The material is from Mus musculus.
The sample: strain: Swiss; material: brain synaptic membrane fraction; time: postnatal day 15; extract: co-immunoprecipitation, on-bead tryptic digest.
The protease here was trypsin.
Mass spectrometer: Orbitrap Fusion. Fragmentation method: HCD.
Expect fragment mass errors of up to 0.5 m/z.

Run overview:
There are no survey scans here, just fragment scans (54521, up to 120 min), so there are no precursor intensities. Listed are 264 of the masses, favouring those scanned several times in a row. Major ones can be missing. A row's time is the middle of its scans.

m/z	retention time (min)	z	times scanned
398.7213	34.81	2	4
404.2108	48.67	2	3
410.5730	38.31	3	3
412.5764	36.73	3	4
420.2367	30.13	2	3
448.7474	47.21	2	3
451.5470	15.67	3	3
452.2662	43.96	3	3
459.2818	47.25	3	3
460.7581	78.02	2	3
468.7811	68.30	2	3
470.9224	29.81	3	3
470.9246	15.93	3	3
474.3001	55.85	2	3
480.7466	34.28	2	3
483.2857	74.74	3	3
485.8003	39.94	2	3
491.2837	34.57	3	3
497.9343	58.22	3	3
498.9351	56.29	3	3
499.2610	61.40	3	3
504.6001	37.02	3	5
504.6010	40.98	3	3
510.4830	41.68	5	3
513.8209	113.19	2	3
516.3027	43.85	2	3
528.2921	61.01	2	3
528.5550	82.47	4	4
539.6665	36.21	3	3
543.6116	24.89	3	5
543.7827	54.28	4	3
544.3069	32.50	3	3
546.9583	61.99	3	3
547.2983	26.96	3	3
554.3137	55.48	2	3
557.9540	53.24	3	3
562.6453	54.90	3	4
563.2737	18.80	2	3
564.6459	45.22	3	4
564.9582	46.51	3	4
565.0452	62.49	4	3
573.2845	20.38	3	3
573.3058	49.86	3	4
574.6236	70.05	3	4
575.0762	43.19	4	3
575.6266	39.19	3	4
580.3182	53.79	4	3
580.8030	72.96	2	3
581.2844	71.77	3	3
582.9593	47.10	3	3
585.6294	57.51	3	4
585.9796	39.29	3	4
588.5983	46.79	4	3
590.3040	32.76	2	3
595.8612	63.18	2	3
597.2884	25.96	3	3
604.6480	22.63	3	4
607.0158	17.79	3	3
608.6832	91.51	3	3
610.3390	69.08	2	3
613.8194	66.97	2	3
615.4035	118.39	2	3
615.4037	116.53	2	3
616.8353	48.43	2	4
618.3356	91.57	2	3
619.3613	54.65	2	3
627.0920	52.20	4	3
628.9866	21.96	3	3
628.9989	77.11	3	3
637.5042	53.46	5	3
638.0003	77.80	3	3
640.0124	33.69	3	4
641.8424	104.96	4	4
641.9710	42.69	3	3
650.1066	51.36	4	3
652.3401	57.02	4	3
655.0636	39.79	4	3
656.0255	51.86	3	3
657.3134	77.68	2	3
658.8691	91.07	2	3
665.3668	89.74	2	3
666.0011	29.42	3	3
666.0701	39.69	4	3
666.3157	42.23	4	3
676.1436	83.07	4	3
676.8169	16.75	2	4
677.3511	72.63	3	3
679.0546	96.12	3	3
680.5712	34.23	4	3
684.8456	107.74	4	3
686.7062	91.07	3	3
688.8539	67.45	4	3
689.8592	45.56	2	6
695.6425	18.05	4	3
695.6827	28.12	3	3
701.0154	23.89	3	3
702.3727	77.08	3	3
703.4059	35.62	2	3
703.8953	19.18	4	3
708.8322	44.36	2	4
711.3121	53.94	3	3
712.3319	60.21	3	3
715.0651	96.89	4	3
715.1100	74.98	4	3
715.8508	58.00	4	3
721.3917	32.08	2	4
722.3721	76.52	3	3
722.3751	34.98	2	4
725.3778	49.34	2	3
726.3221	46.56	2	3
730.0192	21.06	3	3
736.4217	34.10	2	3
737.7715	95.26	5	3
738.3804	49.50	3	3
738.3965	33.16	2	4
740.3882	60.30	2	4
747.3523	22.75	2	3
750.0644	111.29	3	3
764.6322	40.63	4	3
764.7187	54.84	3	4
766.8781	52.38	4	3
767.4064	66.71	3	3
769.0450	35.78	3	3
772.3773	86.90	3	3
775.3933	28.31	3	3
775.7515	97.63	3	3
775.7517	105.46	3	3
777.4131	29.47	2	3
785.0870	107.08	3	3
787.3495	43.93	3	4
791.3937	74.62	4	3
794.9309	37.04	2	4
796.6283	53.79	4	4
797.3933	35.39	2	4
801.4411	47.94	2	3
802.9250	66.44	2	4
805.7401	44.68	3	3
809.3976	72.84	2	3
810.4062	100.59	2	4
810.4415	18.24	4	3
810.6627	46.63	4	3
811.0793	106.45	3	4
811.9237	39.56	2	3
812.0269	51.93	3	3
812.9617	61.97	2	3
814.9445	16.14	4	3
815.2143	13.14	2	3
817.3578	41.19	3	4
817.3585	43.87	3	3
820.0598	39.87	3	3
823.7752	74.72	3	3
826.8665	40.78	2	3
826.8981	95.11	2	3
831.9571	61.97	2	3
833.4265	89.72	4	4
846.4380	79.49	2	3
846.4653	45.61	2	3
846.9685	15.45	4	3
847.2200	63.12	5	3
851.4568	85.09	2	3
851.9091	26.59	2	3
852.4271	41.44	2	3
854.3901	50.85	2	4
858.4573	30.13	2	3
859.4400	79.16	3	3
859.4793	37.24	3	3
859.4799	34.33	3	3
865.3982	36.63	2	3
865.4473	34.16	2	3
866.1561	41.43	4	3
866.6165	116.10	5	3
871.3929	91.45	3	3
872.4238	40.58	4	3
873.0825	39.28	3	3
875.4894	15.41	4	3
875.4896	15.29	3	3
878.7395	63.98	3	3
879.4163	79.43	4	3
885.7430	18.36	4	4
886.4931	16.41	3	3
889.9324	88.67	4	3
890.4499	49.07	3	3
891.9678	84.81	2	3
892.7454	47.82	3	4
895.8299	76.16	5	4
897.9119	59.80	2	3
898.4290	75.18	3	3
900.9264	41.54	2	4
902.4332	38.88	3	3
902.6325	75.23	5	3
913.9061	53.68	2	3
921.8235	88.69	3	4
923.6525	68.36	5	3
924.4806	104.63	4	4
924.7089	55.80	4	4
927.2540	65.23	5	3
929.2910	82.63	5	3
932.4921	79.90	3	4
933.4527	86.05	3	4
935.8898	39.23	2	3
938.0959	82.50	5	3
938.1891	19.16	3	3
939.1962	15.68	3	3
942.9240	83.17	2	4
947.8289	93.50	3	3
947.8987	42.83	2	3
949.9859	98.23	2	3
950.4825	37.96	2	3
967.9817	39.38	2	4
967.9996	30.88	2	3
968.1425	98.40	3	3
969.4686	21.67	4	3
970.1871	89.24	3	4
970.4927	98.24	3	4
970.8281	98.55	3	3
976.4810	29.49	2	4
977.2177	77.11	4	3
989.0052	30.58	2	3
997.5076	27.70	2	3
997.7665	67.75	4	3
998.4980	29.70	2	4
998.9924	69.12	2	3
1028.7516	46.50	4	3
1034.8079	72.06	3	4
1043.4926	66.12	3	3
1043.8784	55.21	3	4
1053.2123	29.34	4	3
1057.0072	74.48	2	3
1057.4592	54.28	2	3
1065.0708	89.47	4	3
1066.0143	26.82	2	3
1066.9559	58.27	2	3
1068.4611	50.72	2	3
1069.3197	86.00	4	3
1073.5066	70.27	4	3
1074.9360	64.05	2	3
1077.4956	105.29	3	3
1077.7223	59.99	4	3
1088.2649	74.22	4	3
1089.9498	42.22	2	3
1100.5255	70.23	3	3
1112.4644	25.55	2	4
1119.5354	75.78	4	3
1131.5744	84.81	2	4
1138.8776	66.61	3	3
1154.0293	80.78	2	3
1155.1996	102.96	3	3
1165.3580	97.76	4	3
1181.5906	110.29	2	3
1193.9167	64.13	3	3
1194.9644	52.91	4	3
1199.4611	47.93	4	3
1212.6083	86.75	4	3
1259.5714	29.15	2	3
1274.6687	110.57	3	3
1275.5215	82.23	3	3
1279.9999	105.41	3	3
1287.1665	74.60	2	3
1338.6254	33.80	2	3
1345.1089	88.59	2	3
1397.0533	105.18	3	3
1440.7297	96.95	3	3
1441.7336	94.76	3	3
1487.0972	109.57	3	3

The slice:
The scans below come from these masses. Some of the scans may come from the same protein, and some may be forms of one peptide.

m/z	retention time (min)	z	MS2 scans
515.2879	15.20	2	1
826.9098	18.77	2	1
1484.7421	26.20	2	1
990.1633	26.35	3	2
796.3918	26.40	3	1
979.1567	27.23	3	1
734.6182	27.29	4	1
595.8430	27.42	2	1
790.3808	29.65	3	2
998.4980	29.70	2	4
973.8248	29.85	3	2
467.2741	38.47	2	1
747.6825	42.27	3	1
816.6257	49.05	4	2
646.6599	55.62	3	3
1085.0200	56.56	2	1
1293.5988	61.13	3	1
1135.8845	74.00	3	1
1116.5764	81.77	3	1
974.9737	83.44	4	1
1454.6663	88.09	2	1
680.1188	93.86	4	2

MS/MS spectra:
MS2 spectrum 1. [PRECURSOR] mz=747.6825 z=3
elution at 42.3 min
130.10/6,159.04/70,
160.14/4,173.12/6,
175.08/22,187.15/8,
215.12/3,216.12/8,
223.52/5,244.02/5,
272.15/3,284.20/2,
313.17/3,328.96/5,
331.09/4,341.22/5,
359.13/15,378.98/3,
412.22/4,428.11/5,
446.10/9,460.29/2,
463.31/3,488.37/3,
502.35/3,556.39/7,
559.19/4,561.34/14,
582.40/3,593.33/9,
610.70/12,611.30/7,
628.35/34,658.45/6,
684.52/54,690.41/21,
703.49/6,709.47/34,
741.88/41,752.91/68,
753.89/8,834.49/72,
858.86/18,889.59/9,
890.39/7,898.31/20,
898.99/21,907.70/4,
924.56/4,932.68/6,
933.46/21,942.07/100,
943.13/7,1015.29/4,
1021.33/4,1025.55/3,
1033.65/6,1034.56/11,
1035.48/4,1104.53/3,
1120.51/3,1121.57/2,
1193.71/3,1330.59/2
Call: DGWSQYHFVASSSTIERDR (0.99)
Ions assigned: 175.08 is y1; 1121.57 is y10; 561.34 is y10++; 610.70 is y11++; 684.52 is y12++; 752.91 is y13++; 834.49 is y14++; 942.07 is y16++; 628.35 is y16+++; 690.41 is y17+++; 709.47 is y18+++; 173.12 is b2; 359.13 is b3; 1021.33 is b8; 1120.51 is b9; 272.15 is y2-H2O; 1104.53 is y10-NH3; 341.22 is b3-H2O; 331.09 is a3; 446.10 is b4 or y3; 889.59 is b16-H2O++ or y15-H2O++; 898.31 is b16++ or y15++; 741.88 is p-H2O+++; 159.04 is imm(W)

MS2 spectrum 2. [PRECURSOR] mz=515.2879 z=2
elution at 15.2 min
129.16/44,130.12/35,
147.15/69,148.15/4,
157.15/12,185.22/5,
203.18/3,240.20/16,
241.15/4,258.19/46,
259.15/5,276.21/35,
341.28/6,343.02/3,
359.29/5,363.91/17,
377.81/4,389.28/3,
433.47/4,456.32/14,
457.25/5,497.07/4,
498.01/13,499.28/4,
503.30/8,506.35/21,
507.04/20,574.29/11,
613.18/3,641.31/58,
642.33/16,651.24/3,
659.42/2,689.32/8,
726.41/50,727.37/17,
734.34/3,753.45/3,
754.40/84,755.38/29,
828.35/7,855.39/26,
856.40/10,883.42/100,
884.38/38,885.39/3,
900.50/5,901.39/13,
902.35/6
Call: ALRDAGGIEK (0.99)
Ions assigned: 147.15 is y1; 276.21 is y2; 389.28 is y3; 503.30 is y5; 574.29 is y6; 689.32 is y7; 185.22 is b2; 341.28 is b3; 456.32 is b4; 641.31 is b7; 754.40 is b8; 883.42 is b9; 129.16 is y1-H2O; 258.19 is y2-H2O; 828.35 is y8-NH3; 157.15 is a2; 499.28 is a5; 506.35 is p-H2O++; 507.04 is p-NH3++; 457.25 is b4 iso1; 642.33 is b7 iso1; 755.38 is b8 iso1; 884.38 is b9 iso1

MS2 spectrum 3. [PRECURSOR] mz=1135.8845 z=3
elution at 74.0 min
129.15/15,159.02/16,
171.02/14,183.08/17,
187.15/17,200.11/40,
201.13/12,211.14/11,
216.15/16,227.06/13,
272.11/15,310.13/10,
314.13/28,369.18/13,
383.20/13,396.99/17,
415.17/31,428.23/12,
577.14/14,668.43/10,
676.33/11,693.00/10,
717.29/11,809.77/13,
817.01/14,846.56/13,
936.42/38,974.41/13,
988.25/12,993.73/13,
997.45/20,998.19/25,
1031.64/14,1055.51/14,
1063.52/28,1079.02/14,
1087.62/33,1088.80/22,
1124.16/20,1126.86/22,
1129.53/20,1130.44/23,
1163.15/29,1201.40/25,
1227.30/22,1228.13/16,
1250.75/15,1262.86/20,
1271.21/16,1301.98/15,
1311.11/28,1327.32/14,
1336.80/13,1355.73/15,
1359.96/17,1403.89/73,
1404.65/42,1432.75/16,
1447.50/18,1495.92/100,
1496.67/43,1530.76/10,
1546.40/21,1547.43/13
Call: AQNTPSPGQAQADSSSLEQEKYLQAVVSSMPR isolated at M+1 (0.85)
Ions assigned: 272.11 is y2; 577.14 is y5; 676.33 is y6; 846.56 is y8; 974.41 is y9; 1087.62 is y10; 1250.75 is y11; 1163.15 is y21++; 1227.30 is y22++; 1262.86 is y23++; 1403.89 is y26++; 936.42 is y26+++; 1447.50 is y27++; 1495.92 is y28++; 1546.40 is y29++; 200.11 is b2; 314.13 is b3; 415.17 is b4; 183.08 is b2-NH3; 1271.21 is b24-H2O++; 1063.52 is b11-NH3 or y30-H2O+++; 1088.80 is y10 iso1

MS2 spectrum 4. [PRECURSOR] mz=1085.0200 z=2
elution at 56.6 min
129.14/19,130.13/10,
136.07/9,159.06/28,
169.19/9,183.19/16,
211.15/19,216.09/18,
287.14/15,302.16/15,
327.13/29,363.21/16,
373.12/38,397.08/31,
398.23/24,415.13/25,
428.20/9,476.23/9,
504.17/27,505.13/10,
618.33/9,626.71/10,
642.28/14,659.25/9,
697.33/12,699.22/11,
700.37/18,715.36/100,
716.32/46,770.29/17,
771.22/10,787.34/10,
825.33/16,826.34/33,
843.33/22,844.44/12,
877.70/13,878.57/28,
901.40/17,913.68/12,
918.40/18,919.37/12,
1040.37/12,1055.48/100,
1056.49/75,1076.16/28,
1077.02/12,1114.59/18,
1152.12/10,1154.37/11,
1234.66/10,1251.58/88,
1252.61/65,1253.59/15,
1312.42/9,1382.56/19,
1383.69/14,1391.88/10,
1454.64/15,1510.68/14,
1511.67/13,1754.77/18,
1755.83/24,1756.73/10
Call: QSGAAPFGAMPVPDQPPSASEK (0.99)
Ions assigned: 363.21 is y3; 618.33 is y6; 715.36 is y7; 843.33 is y8; 1055.48 is y10; 1251.58 is y12; 1382.56 is y13; 1510.68 is y15; 1754.77 is y17; 913.68 is y18++; 216.09 is b2; 415.13 is b5; 659.25 is b7; 787.34 is b9; 918.40 is b10; 1114.59 is b12; 1454.64 is b15; 129.14 is y1-H2O; 504.17 is y5-NH3; 697.33 is y7-H2O; 825.33 is y8-H2O; 826.34 is y8-NH3; 1234.66 is y12-NH3; 327.13 is b4-NH3; 397.08 is b5-H2O; 642.28 is b7-NH3; 699.22 is b8-NH3; 770.29 is b9-NH3; 901.40 is b10-NH3; 1076.16 is p-H2O++; 505.13 is y5-NH3 iso1; 771.22 is b9-NH3 iso1; 844.44 is y8 iso1; 919.37 is b10 iso1; 1056.49 is y10 iso1; 1252.61 is y12 iso1; 1383.69 is y13 iso1; 1511.67 is y15 iso1; 1755.83 is y17 iso1

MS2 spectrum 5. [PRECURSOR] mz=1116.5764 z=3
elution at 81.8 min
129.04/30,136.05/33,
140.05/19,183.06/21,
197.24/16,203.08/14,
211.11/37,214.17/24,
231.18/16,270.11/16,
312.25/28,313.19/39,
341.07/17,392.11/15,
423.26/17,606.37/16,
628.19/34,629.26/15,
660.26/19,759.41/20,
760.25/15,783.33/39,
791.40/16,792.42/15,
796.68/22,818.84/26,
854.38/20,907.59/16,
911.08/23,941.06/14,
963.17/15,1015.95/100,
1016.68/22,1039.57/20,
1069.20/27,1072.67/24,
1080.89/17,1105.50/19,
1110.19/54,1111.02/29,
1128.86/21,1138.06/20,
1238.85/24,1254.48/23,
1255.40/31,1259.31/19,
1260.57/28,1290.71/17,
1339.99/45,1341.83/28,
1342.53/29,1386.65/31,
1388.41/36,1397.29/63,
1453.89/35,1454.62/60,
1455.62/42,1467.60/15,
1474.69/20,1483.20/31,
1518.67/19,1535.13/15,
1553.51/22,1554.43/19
Call: unidentified

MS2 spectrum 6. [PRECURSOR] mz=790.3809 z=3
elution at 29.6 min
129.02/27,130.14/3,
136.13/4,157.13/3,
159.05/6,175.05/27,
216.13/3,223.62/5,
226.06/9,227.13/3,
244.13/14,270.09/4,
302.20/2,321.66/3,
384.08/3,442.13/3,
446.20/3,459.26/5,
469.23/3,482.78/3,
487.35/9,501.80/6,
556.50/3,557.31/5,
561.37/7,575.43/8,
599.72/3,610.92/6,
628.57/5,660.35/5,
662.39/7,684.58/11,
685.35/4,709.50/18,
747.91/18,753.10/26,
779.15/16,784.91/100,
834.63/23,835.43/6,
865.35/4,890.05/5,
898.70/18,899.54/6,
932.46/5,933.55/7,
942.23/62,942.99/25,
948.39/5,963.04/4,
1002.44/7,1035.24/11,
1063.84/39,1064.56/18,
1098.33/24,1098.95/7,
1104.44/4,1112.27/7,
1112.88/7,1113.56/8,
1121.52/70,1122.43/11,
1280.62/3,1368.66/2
Compared with scan 1, the neutral mass is about 128.10 Da heavier. The peaks in common include scan 1's y1, y10, y11++, y12++, y13++, y14++, y16++ and y18+++. Shifted by that mass: that scan's b3 to 487.35 (b4 here).
Call: KDGWSQYHFVASSSTIERDR (0.99)
Ions assigned: 175.05 is y1; 446.20 is y3; 223.62 is y3++; 1121.52 is y10; 610.92 is y11++; 684.58 is y12++; 753.10 is y13++; 834.63 is y14++; 898.70 is y15++; 942.23 is y16++; 1035.24 is y17++; 1063.84 is y18++; 709.50 is y18+++; 244.13 is b2; 487.35 is b4; 865.35 is b7; 1002.44 is b8; 501.80 is b8++; 660.35 is b11++; 1098.33 is b19++; 157.13 is y1-H2O; 226.06 is b2-H2O; 469.23 is b4-H2O; 216.13 is a2; 459.26 is a4; 575.43 is y4 or b9++; 136.13 is imm(Y); 159.05 is imm(W); 1122.43 is y10 iso1

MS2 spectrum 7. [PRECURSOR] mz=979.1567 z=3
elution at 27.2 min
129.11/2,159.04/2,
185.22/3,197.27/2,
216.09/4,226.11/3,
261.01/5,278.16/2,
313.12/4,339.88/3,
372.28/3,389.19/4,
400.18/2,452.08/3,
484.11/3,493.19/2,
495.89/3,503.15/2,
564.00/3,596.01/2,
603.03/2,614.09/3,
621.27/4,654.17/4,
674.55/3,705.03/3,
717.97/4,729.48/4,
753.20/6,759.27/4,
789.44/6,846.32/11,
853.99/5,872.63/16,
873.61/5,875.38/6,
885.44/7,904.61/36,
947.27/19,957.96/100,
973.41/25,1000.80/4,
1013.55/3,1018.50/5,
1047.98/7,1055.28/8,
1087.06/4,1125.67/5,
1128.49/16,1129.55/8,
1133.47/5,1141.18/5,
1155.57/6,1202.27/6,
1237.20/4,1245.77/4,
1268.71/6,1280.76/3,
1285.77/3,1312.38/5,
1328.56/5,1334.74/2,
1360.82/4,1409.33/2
Call: ALQSPEHHIDPIYEDRVYQKPPM(+15.99)R (0.90)
Ions assigned: 717.97 is y11++; 904.61 is y14++; 1018.50 is y16++; 1087.06 is y17++; 1155.57 is y18++; 1268.71 is y20++; 846.32 is y20+++; 1312.38 is y21++; 185.22 is b2; 313.12 is b3; 400.18 is b4; 1013.55 is b9; 1128.49 is b10; 973.41 is p-H2O+++; 1129.55 is b10 iso1

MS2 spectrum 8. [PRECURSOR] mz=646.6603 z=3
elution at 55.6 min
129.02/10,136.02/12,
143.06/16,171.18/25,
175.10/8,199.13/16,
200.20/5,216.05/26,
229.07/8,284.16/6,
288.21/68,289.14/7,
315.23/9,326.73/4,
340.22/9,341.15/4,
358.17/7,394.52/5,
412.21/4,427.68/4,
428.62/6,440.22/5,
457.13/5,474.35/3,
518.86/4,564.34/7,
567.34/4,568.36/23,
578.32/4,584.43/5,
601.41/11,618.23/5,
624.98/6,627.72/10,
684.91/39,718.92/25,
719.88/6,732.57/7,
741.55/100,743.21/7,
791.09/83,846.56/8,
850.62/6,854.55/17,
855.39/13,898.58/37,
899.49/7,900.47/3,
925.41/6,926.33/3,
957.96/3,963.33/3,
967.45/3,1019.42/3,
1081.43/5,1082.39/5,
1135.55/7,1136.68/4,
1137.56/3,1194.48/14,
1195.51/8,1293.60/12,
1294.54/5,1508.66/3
Call: AASQVLNSMWQYRDLR (0.99)
Ions assigned: 175.10 is y1; 288.21 is y2; 850.62 is y6; 518.86 is y7++; 584.43 is y8++; 627.72 is y9++; 684.91 is y10++; 741.55 is y11++; 791.09 is y12++; 898.58 is y14++; 143.06 is b2; 358.17 is b4; 457.13 is b5; 1019.42 is y7-NH3; 340.22 is b4-H2O; 440.22 is b5-NH3; 136.02 is imm(Y)

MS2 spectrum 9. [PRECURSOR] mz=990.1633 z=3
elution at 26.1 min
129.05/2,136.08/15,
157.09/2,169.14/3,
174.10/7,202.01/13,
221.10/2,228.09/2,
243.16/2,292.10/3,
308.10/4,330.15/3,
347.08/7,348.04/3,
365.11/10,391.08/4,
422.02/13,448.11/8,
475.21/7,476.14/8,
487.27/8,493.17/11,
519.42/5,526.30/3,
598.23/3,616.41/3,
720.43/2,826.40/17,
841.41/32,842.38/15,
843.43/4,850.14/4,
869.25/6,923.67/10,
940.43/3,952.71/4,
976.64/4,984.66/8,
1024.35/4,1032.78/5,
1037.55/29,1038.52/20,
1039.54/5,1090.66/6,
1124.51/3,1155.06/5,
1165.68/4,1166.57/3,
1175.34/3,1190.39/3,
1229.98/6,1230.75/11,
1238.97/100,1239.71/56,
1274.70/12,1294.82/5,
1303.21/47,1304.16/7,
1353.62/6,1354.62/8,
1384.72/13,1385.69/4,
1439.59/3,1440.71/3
Call: NSYGAPAEDIKQNQVSTQPVPQEPSRK (0.99)
Ions assigned: 487.27 is y4; 616.41 is y5; 841.41 is y7; 940.43 is y8; 1037.55 is y9; 519.42 is y9++; 1165.68 is y10; 1353.62 is y12; 1032.78 is y18++; 1238.97 is y22++; 826.40 is y22+++; 202.01 is b2; 365.11 is b3; 422.02 is b4; 493.17 is b5; 129.05 is y1-H2O; 598.23 is y5-H2O; 347.08 is b3-H2O; 475.21 is b5-H2O; 476.14 is b5-NH3; 174.10 is a2; 136.08 is imm(Y); 842.38 is y7 iso1; 1038.52 is y9 iso1; 1166.57 is y10 iso1

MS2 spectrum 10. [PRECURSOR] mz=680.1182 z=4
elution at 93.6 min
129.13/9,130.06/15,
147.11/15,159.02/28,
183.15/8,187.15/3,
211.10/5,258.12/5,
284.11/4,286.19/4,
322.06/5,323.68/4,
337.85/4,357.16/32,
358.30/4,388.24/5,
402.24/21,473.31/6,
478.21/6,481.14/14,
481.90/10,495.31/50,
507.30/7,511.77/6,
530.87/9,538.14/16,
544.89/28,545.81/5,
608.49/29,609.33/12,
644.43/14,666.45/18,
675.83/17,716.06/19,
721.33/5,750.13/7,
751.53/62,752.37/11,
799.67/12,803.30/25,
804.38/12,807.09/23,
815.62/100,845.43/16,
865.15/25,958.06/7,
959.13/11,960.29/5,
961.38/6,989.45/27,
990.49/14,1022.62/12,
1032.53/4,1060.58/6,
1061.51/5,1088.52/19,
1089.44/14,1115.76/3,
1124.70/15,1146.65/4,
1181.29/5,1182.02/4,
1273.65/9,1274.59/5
Call: (+42.01)-AAHRPVEWVQAVVSRFDEQLPIK (0.99)
Ions assigned: 147.11 is y1; 357.16 is y3; 666.45 is y11++; 716.06 is y12++; 751.53 is y13++; 815.62 is y14++; 958.06 is y16++; 1022.62 is y17++; 799.67 is y20+++; 845.43 is y21+++; 322.06 is b3; 478.21 is b4; 337.85 is b6++; 803.30 is b7; 402.24 is b7++; 1088.52 is b9; 544.89 is b9++; 644.43 is b11++; 1124.70 is b19++; 1181.29 is b20++; 129.13 is y1-H2O; 130.06 is y1-NH3; 495.31 is b8++ or y8++; 865.15 is y15++ or b15++; 989.45 is y8 or b8; 675.83 is p-H2O++++; 159.02 is imm(W); 358.30 is y3 iso1; 804.38 is b7 iso1; 1089.44 is b9 iso1

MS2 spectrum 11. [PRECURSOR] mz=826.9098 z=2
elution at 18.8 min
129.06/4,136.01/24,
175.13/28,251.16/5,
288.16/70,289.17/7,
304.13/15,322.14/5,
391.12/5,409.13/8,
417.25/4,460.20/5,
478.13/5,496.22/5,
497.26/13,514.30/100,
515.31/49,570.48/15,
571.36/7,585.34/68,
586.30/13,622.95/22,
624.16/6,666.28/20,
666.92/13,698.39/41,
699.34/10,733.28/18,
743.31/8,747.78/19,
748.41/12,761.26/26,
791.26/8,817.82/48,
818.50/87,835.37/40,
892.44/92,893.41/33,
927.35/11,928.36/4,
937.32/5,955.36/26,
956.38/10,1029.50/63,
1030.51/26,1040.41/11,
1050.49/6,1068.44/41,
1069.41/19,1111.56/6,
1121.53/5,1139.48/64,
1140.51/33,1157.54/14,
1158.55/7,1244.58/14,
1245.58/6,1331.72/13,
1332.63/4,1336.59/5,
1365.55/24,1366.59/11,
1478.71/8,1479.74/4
Call: ASYSSQHGHLAPELR (0.99)
Ions assigned: 175.13 is y1; 288.16 is y2; 417.25 is y3; 514.30 is y4; 585.34 is y5; 698.39 is y6; 835.37 is y7; 892.44 is y8; 1029.50 is y9; 1157.54 is y10; 1244.58 is y11; 622.95 is y11++; 1331.72 is y12; 666.28 is y12++; 747.78 is y13++; 791.26 is y14++; 322.14 is b3; 409.13 is b4; 761.26 is b7; 955.36 is b9; 1068.44 is b10; 1139.48 is b11; 1365.55 is b13; 1478.71 is b14; 497.26 is y4-NH3; 304.13 is b3-H2O; 391.12 is b4-H2O; 478.13 is b5-H2O; 743.31 is b7-H2O; 937.32 is b9-H2O; 1050.49 is b10-H2O; 1121.53 is b11-H2O; 733.28 is a7; 927.35 is a9; 1040.41 is a10; 1111.56 is a11; 570.48 is y10-H2O++ or b11++; 817.82 is p-H2O++; 136.01 is imm(Y); 586.30 is y5 iso1; 699.34 is y6 iso1; 893.41 is y8 iso1; 956.38 is b9 iso1; 1030.51 is y9 iso1; 1069.41 is b10 iso1; 1140.51 is b11 iso1; 1158.55 is y10 iso1; 1245.58 is y11 iso1; 1332.63 is y12 iso1; 1366.59 is b13 iso1; 1479.74 is b14 iso1

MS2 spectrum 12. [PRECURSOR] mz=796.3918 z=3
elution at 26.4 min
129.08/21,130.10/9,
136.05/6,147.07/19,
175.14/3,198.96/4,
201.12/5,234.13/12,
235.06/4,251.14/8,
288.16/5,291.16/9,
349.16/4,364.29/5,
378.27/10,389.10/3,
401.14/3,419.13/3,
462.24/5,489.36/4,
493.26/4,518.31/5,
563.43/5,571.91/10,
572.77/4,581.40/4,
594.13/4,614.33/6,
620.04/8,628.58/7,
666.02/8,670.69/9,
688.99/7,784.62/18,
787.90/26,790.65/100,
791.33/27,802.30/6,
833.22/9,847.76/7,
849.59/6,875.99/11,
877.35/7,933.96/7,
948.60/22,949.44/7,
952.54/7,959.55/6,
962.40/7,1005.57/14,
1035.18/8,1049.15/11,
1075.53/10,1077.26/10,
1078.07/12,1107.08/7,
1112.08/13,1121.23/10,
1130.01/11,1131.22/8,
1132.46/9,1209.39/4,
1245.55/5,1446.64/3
Call: YAMRDLVHRLPGGNNSNNSGSK (0.99)
Ions assigned: 147.07 is y1; 234.13 is y2; 291.16 is y3; 378.27 is y4; 518.31 is y11++; 1132.46 is y12; 1245.55 is y13; 875.99 is y17++; 933.96 is y18++; 1077.26 is y20++; 571.91 is b9++; 791.33 is b14++; 948.60 is b17++; 1005.57 is b18++; 670.69 is b18+++; 1049.15 is b19++; 1121.23 is b21++; 129.08 is y1-H2O; 614.33 is y13-H2O++; 1112.08 is b21-H2O++; 790.65 is p-H2O+++

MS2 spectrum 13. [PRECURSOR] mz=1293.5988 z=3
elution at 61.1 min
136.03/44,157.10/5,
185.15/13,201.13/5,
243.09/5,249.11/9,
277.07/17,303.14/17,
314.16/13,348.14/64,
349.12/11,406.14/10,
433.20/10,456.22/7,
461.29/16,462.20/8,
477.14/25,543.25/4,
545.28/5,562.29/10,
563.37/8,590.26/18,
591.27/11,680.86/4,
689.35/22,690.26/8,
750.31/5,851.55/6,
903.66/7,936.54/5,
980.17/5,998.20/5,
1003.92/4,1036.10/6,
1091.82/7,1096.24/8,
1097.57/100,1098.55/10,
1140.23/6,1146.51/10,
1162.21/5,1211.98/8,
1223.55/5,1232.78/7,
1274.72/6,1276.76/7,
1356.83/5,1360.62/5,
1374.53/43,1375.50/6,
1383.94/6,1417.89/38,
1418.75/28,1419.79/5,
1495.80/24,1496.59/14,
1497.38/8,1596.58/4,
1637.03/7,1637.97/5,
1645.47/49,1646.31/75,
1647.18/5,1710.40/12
Call: ALYLEPSDGVSPTQETGEAQSQDDERSALDVASEQR (0.90)
Ions assigned: 303.14 is y2; 689.35 is y6; 1360.62 is y12; 680.86 is y12++; 1096.24 is y20++; 1146.51 is y21++; 1374.53 is y25++; 1417.89 is y26++; 1495.80 is y28++; 1036.10 is y29+++; 1596.58 is y30++; 1097.57 is y31+++; 1140.23 is y32+++; 185.15 is b2; 348.14 is b3; 461.29 is b4; 433.20 is a4; 562.29 is a5; 590.26 is y5 or b5; 1645.47 is b31++ or y31++; 136.03 is imm(Y); 690.26 is y6 iso1

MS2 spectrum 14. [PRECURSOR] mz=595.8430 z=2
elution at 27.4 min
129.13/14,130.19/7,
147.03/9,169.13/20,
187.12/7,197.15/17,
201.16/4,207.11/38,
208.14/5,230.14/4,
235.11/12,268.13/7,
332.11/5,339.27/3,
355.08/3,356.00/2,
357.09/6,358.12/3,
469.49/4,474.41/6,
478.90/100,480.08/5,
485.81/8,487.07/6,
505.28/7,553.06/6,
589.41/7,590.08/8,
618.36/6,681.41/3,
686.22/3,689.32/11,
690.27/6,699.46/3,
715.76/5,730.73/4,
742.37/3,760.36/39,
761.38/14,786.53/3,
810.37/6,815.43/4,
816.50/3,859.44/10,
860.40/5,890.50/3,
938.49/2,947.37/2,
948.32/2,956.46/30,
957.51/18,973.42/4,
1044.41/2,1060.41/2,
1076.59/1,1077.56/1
Call: SFPVAALTKEK (0.99)
Ions assigned: 147.03 is y1; 505.28 is y4; 618.36 is y5; 689.32 is y6; 760.36 is y7; 859.44 is y8; 956.46 is y9; 478.90 is y9++; 235.11 is b2; 332.11 is b3; 686.22 is b7; 1044.41 is b10; 129.13 is y1-H2O; 742.37 is y7-H2O; 938.49 is y9-H2O; 207.11 is a2; 690.27 is y6 iso1; 761.38 is y7 iso1; 860.40 is y8 iso1; 957.51 is y9 iso1

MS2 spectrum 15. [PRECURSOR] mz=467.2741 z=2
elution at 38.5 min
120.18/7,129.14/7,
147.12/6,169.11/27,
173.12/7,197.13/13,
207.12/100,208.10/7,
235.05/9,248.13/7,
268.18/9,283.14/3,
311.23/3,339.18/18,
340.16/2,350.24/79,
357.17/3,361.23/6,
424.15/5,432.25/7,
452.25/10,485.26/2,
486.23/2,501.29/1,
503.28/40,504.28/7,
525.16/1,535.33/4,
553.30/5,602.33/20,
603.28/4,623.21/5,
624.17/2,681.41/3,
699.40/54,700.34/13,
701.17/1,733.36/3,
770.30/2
Compared with scan 14, this peptide measures about 257.14 Da lighter. Shared peaks include scan 14's b2 and y1. Moved by the same mass: that scan's y4 to 248.13 (y2 here), y5 to 361.23 (y3 here), y6 to 432.25 (y4 here), y7 to 503.28 (y5 here), y8 to 602.33 (y6 here).
Call: SFPVAALTK (0.99)
Ions assigned: 147.12 is y1; 248.13 is y2; 361.23 is y3; 432.25 is y4; 503.28 is y5; 602.33 is y6; 699.40 is y7; 350.24 is y7++; 235.05 is b2; 129.14 is y1-H2O; 485.26 is y5-H2O; 681.41 is y7-H2O; 207.12 is a2; 120.18 is imm(F); 504.28 is y5 iso1; 603.28 is y6 iso1; 700.34 is y7 iso1

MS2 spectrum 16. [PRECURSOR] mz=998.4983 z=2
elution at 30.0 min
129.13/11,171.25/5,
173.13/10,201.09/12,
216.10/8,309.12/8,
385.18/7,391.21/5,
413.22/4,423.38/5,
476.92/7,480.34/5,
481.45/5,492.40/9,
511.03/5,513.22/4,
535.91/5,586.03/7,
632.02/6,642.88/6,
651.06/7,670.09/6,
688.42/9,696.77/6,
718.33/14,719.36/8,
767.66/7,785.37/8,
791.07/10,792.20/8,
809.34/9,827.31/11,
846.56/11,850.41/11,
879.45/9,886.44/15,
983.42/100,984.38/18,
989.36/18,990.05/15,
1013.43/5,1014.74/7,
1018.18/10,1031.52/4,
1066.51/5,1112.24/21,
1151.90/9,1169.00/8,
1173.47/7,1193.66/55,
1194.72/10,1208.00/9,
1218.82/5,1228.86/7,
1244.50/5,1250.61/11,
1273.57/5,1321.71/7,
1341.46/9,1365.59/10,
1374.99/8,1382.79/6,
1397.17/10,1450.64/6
Call: SLSQSQGDPLPPAHTGTFR (0.99)
Ions assigned: 423.38 is y3; 480.34 is y4; 718.33 is y6; 886.44 is y8; 983.42 is y9; 492.40 is y9++; 1193.66 is y11; 1365.59 is y13; 791.07 is y15++; 201.09 is b2; 688.42 is b7; 1013.43 is b10; 785.37 is b8-H2O; 173.13 is a2; 1250.61 is a13; 989.36 is p-H2O++; 719.36 is y6 iso1; 984.38 is y9 iso1; 1194.72 is y11 iso1

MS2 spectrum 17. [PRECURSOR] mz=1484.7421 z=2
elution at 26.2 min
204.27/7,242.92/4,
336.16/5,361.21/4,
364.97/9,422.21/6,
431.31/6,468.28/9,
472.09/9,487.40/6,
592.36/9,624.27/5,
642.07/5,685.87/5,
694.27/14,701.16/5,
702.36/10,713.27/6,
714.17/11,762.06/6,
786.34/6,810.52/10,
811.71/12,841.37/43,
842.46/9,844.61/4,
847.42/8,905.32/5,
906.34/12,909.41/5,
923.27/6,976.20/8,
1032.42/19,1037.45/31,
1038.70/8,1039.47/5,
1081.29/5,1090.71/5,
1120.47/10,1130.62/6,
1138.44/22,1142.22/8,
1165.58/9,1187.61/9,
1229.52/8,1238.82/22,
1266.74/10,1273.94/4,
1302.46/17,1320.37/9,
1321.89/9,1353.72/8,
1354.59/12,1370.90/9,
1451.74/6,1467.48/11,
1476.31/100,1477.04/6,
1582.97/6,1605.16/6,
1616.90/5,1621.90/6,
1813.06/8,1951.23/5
Same neutral mass as scan 9, at another charge and at about the same time. The peaks in common include that scan's b4, y4, y7, y9, y10, y12, y18++ and y22++.
Call: NSYGAPAEDIKQNQVSTQPVPQEPSRK (0.90)
Ions assigned: 487.40 is y4; 841.37 is y7; 1037.45 is y9; 1165.58 is y10; 1266.74 is y11; 1353.72 is y12; 976.20 is y17++; 1032.42 is y18++; 1238.82 is y22++; 1302.46 is y24++; 364.97 is b3; 422.21 is b4; 905.32 is b9; 842.46 is y7 iso1

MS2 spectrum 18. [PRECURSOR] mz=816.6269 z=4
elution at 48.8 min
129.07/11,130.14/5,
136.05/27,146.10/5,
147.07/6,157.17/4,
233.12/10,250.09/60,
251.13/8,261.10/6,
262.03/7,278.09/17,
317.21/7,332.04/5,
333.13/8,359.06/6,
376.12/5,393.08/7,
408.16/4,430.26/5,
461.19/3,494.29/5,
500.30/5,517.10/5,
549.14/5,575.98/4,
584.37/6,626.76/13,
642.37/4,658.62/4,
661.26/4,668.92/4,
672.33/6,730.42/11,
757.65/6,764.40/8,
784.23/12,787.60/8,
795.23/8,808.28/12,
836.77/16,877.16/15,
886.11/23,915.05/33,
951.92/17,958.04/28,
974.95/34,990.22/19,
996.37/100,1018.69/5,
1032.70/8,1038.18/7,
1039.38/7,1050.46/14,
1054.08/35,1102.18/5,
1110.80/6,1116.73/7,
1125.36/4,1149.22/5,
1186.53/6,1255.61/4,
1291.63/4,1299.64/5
Call: NYDESFFEDQVHHRPPASEYTM(+15.99)HLGLK (0.99)
Ions assigned: 147.07 is y1; 317.21 is y3; 430.26 is y4; 730.42 is y13++; 808.28 is y14++; 877.16 is y15++; 1116.73 is y19++; 836.77 is y21+++; 886.11 is y22+++; 915.05 is y23+++; 958.04 is y24+++; 996.37 is y25+++; 278.09 is b2; 393.08 is b3; 129.07 is y1-H2O; 261.10 is b2-NH3; 376.12 is b3-NH3; 250.09 is a2; 136.05 is imm(Y)

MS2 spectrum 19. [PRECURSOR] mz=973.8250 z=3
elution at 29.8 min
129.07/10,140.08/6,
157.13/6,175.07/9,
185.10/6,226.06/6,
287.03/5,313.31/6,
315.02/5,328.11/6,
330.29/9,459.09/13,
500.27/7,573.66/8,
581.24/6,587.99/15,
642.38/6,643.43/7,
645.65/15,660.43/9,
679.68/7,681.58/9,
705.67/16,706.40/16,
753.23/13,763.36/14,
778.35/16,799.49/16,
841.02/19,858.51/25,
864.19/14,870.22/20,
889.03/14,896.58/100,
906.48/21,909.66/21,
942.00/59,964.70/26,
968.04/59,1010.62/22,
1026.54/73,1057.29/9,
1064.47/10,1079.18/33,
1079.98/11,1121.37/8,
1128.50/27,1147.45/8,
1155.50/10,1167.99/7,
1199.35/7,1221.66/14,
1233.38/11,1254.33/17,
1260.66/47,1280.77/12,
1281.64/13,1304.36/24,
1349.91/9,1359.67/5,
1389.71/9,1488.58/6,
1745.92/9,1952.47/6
Relative to scan 7, the neutral mass is about 16.00 Da lighter. Recurring here: that scan's b2, b3 and b10. Moved by the same mass, divided by the ion's charge: scan 7's y14++ to 896.58, y16++ to 1010.62, y17++ to 1079.18, y18++ to 1147.45, y20++ to 1260.66.
Call: ALQSPEHHIDPIYEDRVYQKPPMR (0.99)
Ions assigned: 175.07 is y1; 500.27 is y4; 315.02 is y5++; 587.99 is y9++; 645.65 is y10++; 896.58 is y14++; 1010.62 is y16++; 1079.18 is y17++; 1147.45 is y18++; 1260.66 is y20++; 841.02 is y20+++; 1304.36 is y21++; 185.10 is b2; 313.31 is b3; 763.36 is b7; 1128.50 is b10; 1745.92 is b15; 968.04 is p-H2O+++

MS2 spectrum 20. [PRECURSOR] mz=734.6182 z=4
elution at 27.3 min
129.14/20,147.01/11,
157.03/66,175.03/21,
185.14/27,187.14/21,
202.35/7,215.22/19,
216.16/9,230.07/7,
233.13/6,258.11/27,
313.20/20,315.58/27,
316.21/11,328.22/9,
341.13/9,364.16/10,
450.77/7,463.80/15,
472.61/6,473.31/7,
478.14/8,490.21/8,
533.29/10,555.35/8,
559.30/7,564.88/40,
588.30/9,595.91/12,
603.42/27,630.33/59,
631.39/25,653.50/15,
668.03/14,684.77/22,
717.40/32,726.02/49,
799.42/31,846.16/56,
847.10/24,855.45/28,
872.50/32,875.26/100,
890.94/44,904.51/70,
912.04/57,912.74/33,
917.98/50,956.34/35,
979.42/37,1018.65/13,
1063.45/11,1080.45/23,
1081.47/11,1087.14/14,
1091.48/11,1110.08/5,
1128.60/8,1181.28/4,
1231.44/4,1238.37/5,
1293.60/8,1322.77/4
Same neutral mass as scan 7, in a different charge state and at about the same time. Shared peaks include that scan's b2, b3, b10, y14++, y16++, y17++ and y20+++.
Call: ALQSPEHHIDPIYEDRVYQKPPM(+15.99)R (0.99)
Ions assigned: 175.03 is y1; 595.91 is y9++; 653.50 is y10++; 799.42 is y12++; 533.29 is y12+++; 904.51 is y14++; 603.42 is y14+++; 1018.65 is y16++; 1087.14 is y17++; 846.16 is y20+++; 875.26 is y21+++; 917.98 is y22+++; 185.14 is b2; 313.20 is b3; 450.77 is b8++; 1128.60 is b10; 564.88 is b10++; 668.03 is b17+++; 157.03 is a2 or y1-H2O; 872.50 is b22+++ or a8

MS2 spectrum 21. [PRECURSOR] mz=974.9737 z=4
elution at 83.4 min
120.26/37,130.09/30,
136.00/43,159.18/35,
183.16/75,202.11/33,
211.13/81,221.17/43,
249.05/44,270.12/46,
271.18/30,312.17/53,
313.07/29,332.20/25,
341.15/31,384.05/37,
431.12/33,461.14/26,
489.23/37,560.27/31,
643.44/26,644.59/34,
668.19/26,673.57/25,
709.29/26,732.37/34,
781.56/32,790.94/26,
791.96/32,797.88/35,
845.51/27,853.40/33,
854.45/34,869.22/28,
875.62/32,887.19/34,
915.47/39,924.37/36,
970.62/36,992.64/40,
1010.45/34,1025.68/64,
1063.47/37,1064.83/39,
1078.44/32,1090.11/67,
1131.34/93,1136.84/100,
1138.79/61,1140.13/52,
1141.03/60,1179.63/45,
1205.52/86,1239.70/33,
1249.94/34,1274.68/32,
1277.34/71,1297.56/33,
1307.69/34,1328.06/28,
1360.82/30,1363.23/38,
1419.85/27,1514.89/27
Call: NSSLSPGLNTSNGDGSETETTSAILASVKEQELQFER (0.90)
Ions assigned: 1078.44 is y8; 845.51 is y14++; 1090.11 is y19++; 1141.03 is y20++; 1205.52 is y21++; 1277.34 is y23++; 1363.23 is y25++; 1419.85 is y26++; 202.11 is b2; 489.23 is b5; 643.44 is b7; 924.37 is b19++; 915.47 is b19-H2O++; 461.14 is a5; 1025.68 is y18++ or b21++; 970.62 is p-H2O++++; 120.26 is imm(F)

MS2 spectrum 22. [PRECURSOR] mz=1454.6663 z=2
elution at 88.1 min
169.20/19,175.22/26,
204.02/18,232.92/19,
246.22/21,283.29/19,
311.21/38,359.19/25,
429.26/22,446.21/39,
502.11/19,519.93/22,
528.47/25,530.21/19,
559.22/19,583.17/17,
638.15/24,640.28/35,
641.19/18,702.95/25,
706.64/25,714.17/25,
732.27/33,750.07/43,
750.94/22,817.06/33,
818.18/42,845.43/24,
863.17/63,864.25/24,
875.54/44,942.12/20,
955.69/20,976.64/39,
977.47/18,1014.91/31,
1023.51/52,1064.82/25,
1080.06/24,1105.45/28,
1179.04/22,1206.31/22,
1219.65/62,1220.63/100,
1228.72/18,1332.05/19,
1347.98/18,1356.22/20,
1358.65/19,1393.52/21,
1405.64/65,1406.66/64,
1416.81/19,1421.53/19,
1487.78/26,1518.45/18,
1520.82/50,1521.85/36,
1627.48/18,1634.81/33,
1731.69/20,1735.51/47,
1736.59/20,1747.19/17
Call: SDSDDDDLPNVTLDSVN(+0.98)ETGSTALSIAR (0.90)
Ions assigned: 175.22 is y1; 246.22 is y2; 359.19 is y3; 446.21 is y4; 559.22 is y5; 875.54 is y9; 976.64 is y10; 1105.45 is y11; 1220.63 is y12; 1406.66 is y14; 1634.81 is y16; 1735.51 is y17; 1023.51 is y20++; 1080.06 is y21++; 519.93 is b5; 750.07 is b7; 863.17 is b8; 429.26 is y4-NH3; 502.11 is b5-H2O; 732.27 is b7-H2O; 845.43 is b8-H2O; 942.12 is b9-H2O; 818.18 is y8 or y16++; 750.94 is b7 iso1; 864.25 is b8 iso1; 977.47 is y10 iso1; 1736.59 is y17 iso1

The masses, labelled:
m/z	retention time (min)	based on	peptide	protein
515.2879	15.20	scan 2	ALRDAGGIEK	Ctnnd2
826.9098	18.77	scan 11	ASYSSQHGHLAPELR	Ctnnd2
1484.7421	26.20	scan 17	NSYGAPAEDIKQNQVSTQPVPQEPSRK	Ctnnd2
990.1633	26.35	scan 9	NSYGAPAEDIKQNQVSTQPVPQEPSRK	Ctnnd2
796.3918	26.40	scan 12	YAMRDLVHRLPGGNNSNNSGSK	Ctnnd2
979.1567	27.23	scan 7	ALQSPEHHIDPIYEDRVYQKPPM(+15.99)R	Ctnnd2
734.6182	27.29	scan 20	ALQSPEHHIDPIYEDRVYQKPPM(+15.99)R	Ctnnd2
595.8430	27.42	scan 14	SFPVAALTKEK	Sbf1
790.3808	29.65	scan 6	KDGWSQYHFVASSSTIERDR	Ctnnd2
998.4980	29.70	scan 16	SLSQSQGDPLPPAHTGTFR	Ctnnd2
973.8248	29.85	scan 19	ALQSPEHHIDPIYEDRVYQKPPMR	Ctnnd2
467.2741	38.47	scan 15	SFPVAALTK	Sbf1
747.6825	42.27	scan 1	DGWSQYHFVASSSTIERDR	Ctnnd2
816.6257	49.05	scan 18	NYDESFFEDQVHHRPPASEYTM(+15.99)HLGLK	Ctnnd2
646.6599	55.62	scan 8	AASQVLNSMWQYRDLR	Ctnnd2
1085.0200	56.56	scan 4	QSGAAPFGAMPVPDQPPSASEK	Ctnnd2
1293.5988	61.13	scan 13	ALYLEPSDGVSPTQETGEAQSQDDERSALDVASEQR	Sbf1
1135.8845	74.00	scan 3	AQNTPSPGQAQADSSSLEQEKYLQAVVSSMPR isolated at M+1	Sbf1
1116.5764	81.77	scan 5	unlabelled	-
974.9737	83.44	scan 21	NSSLSPGLNTSNGDGSETETTSAILASVKEQELQFER	Ctnnd2
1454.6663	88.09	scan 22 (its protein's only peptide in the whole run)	SDSDDDDLPNVTLDSVN(+0.98)ETGSTALSIAR	Klf12 (rests on one peptide)
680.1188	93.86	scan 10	(+42.01)-AAHRPVEWVQAVVSRFDEQLPIK	Nf1

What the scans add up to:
- Scans 1, 2, 4, 6, 7, 8, 9, 11, 12, 16, 17, 18, 19, 20 and 21: 12 peptides of Catenin delta-2 (Ctnnd2, O35927). These scans cover residues 6-64, 394-451, 954-975, 1002-1011, 1030-1045, 1050-1069, 1148-1174 and 1188-1214 of its 1247 residues.
- Scans 3, 13, 14 and 15: 4 peptides of Myotubularin-related protein 5 (Sbf1, Q6ZPE2). These scans cover residues 696-731, 955-965 and 1223-1254 of its 1867 residues.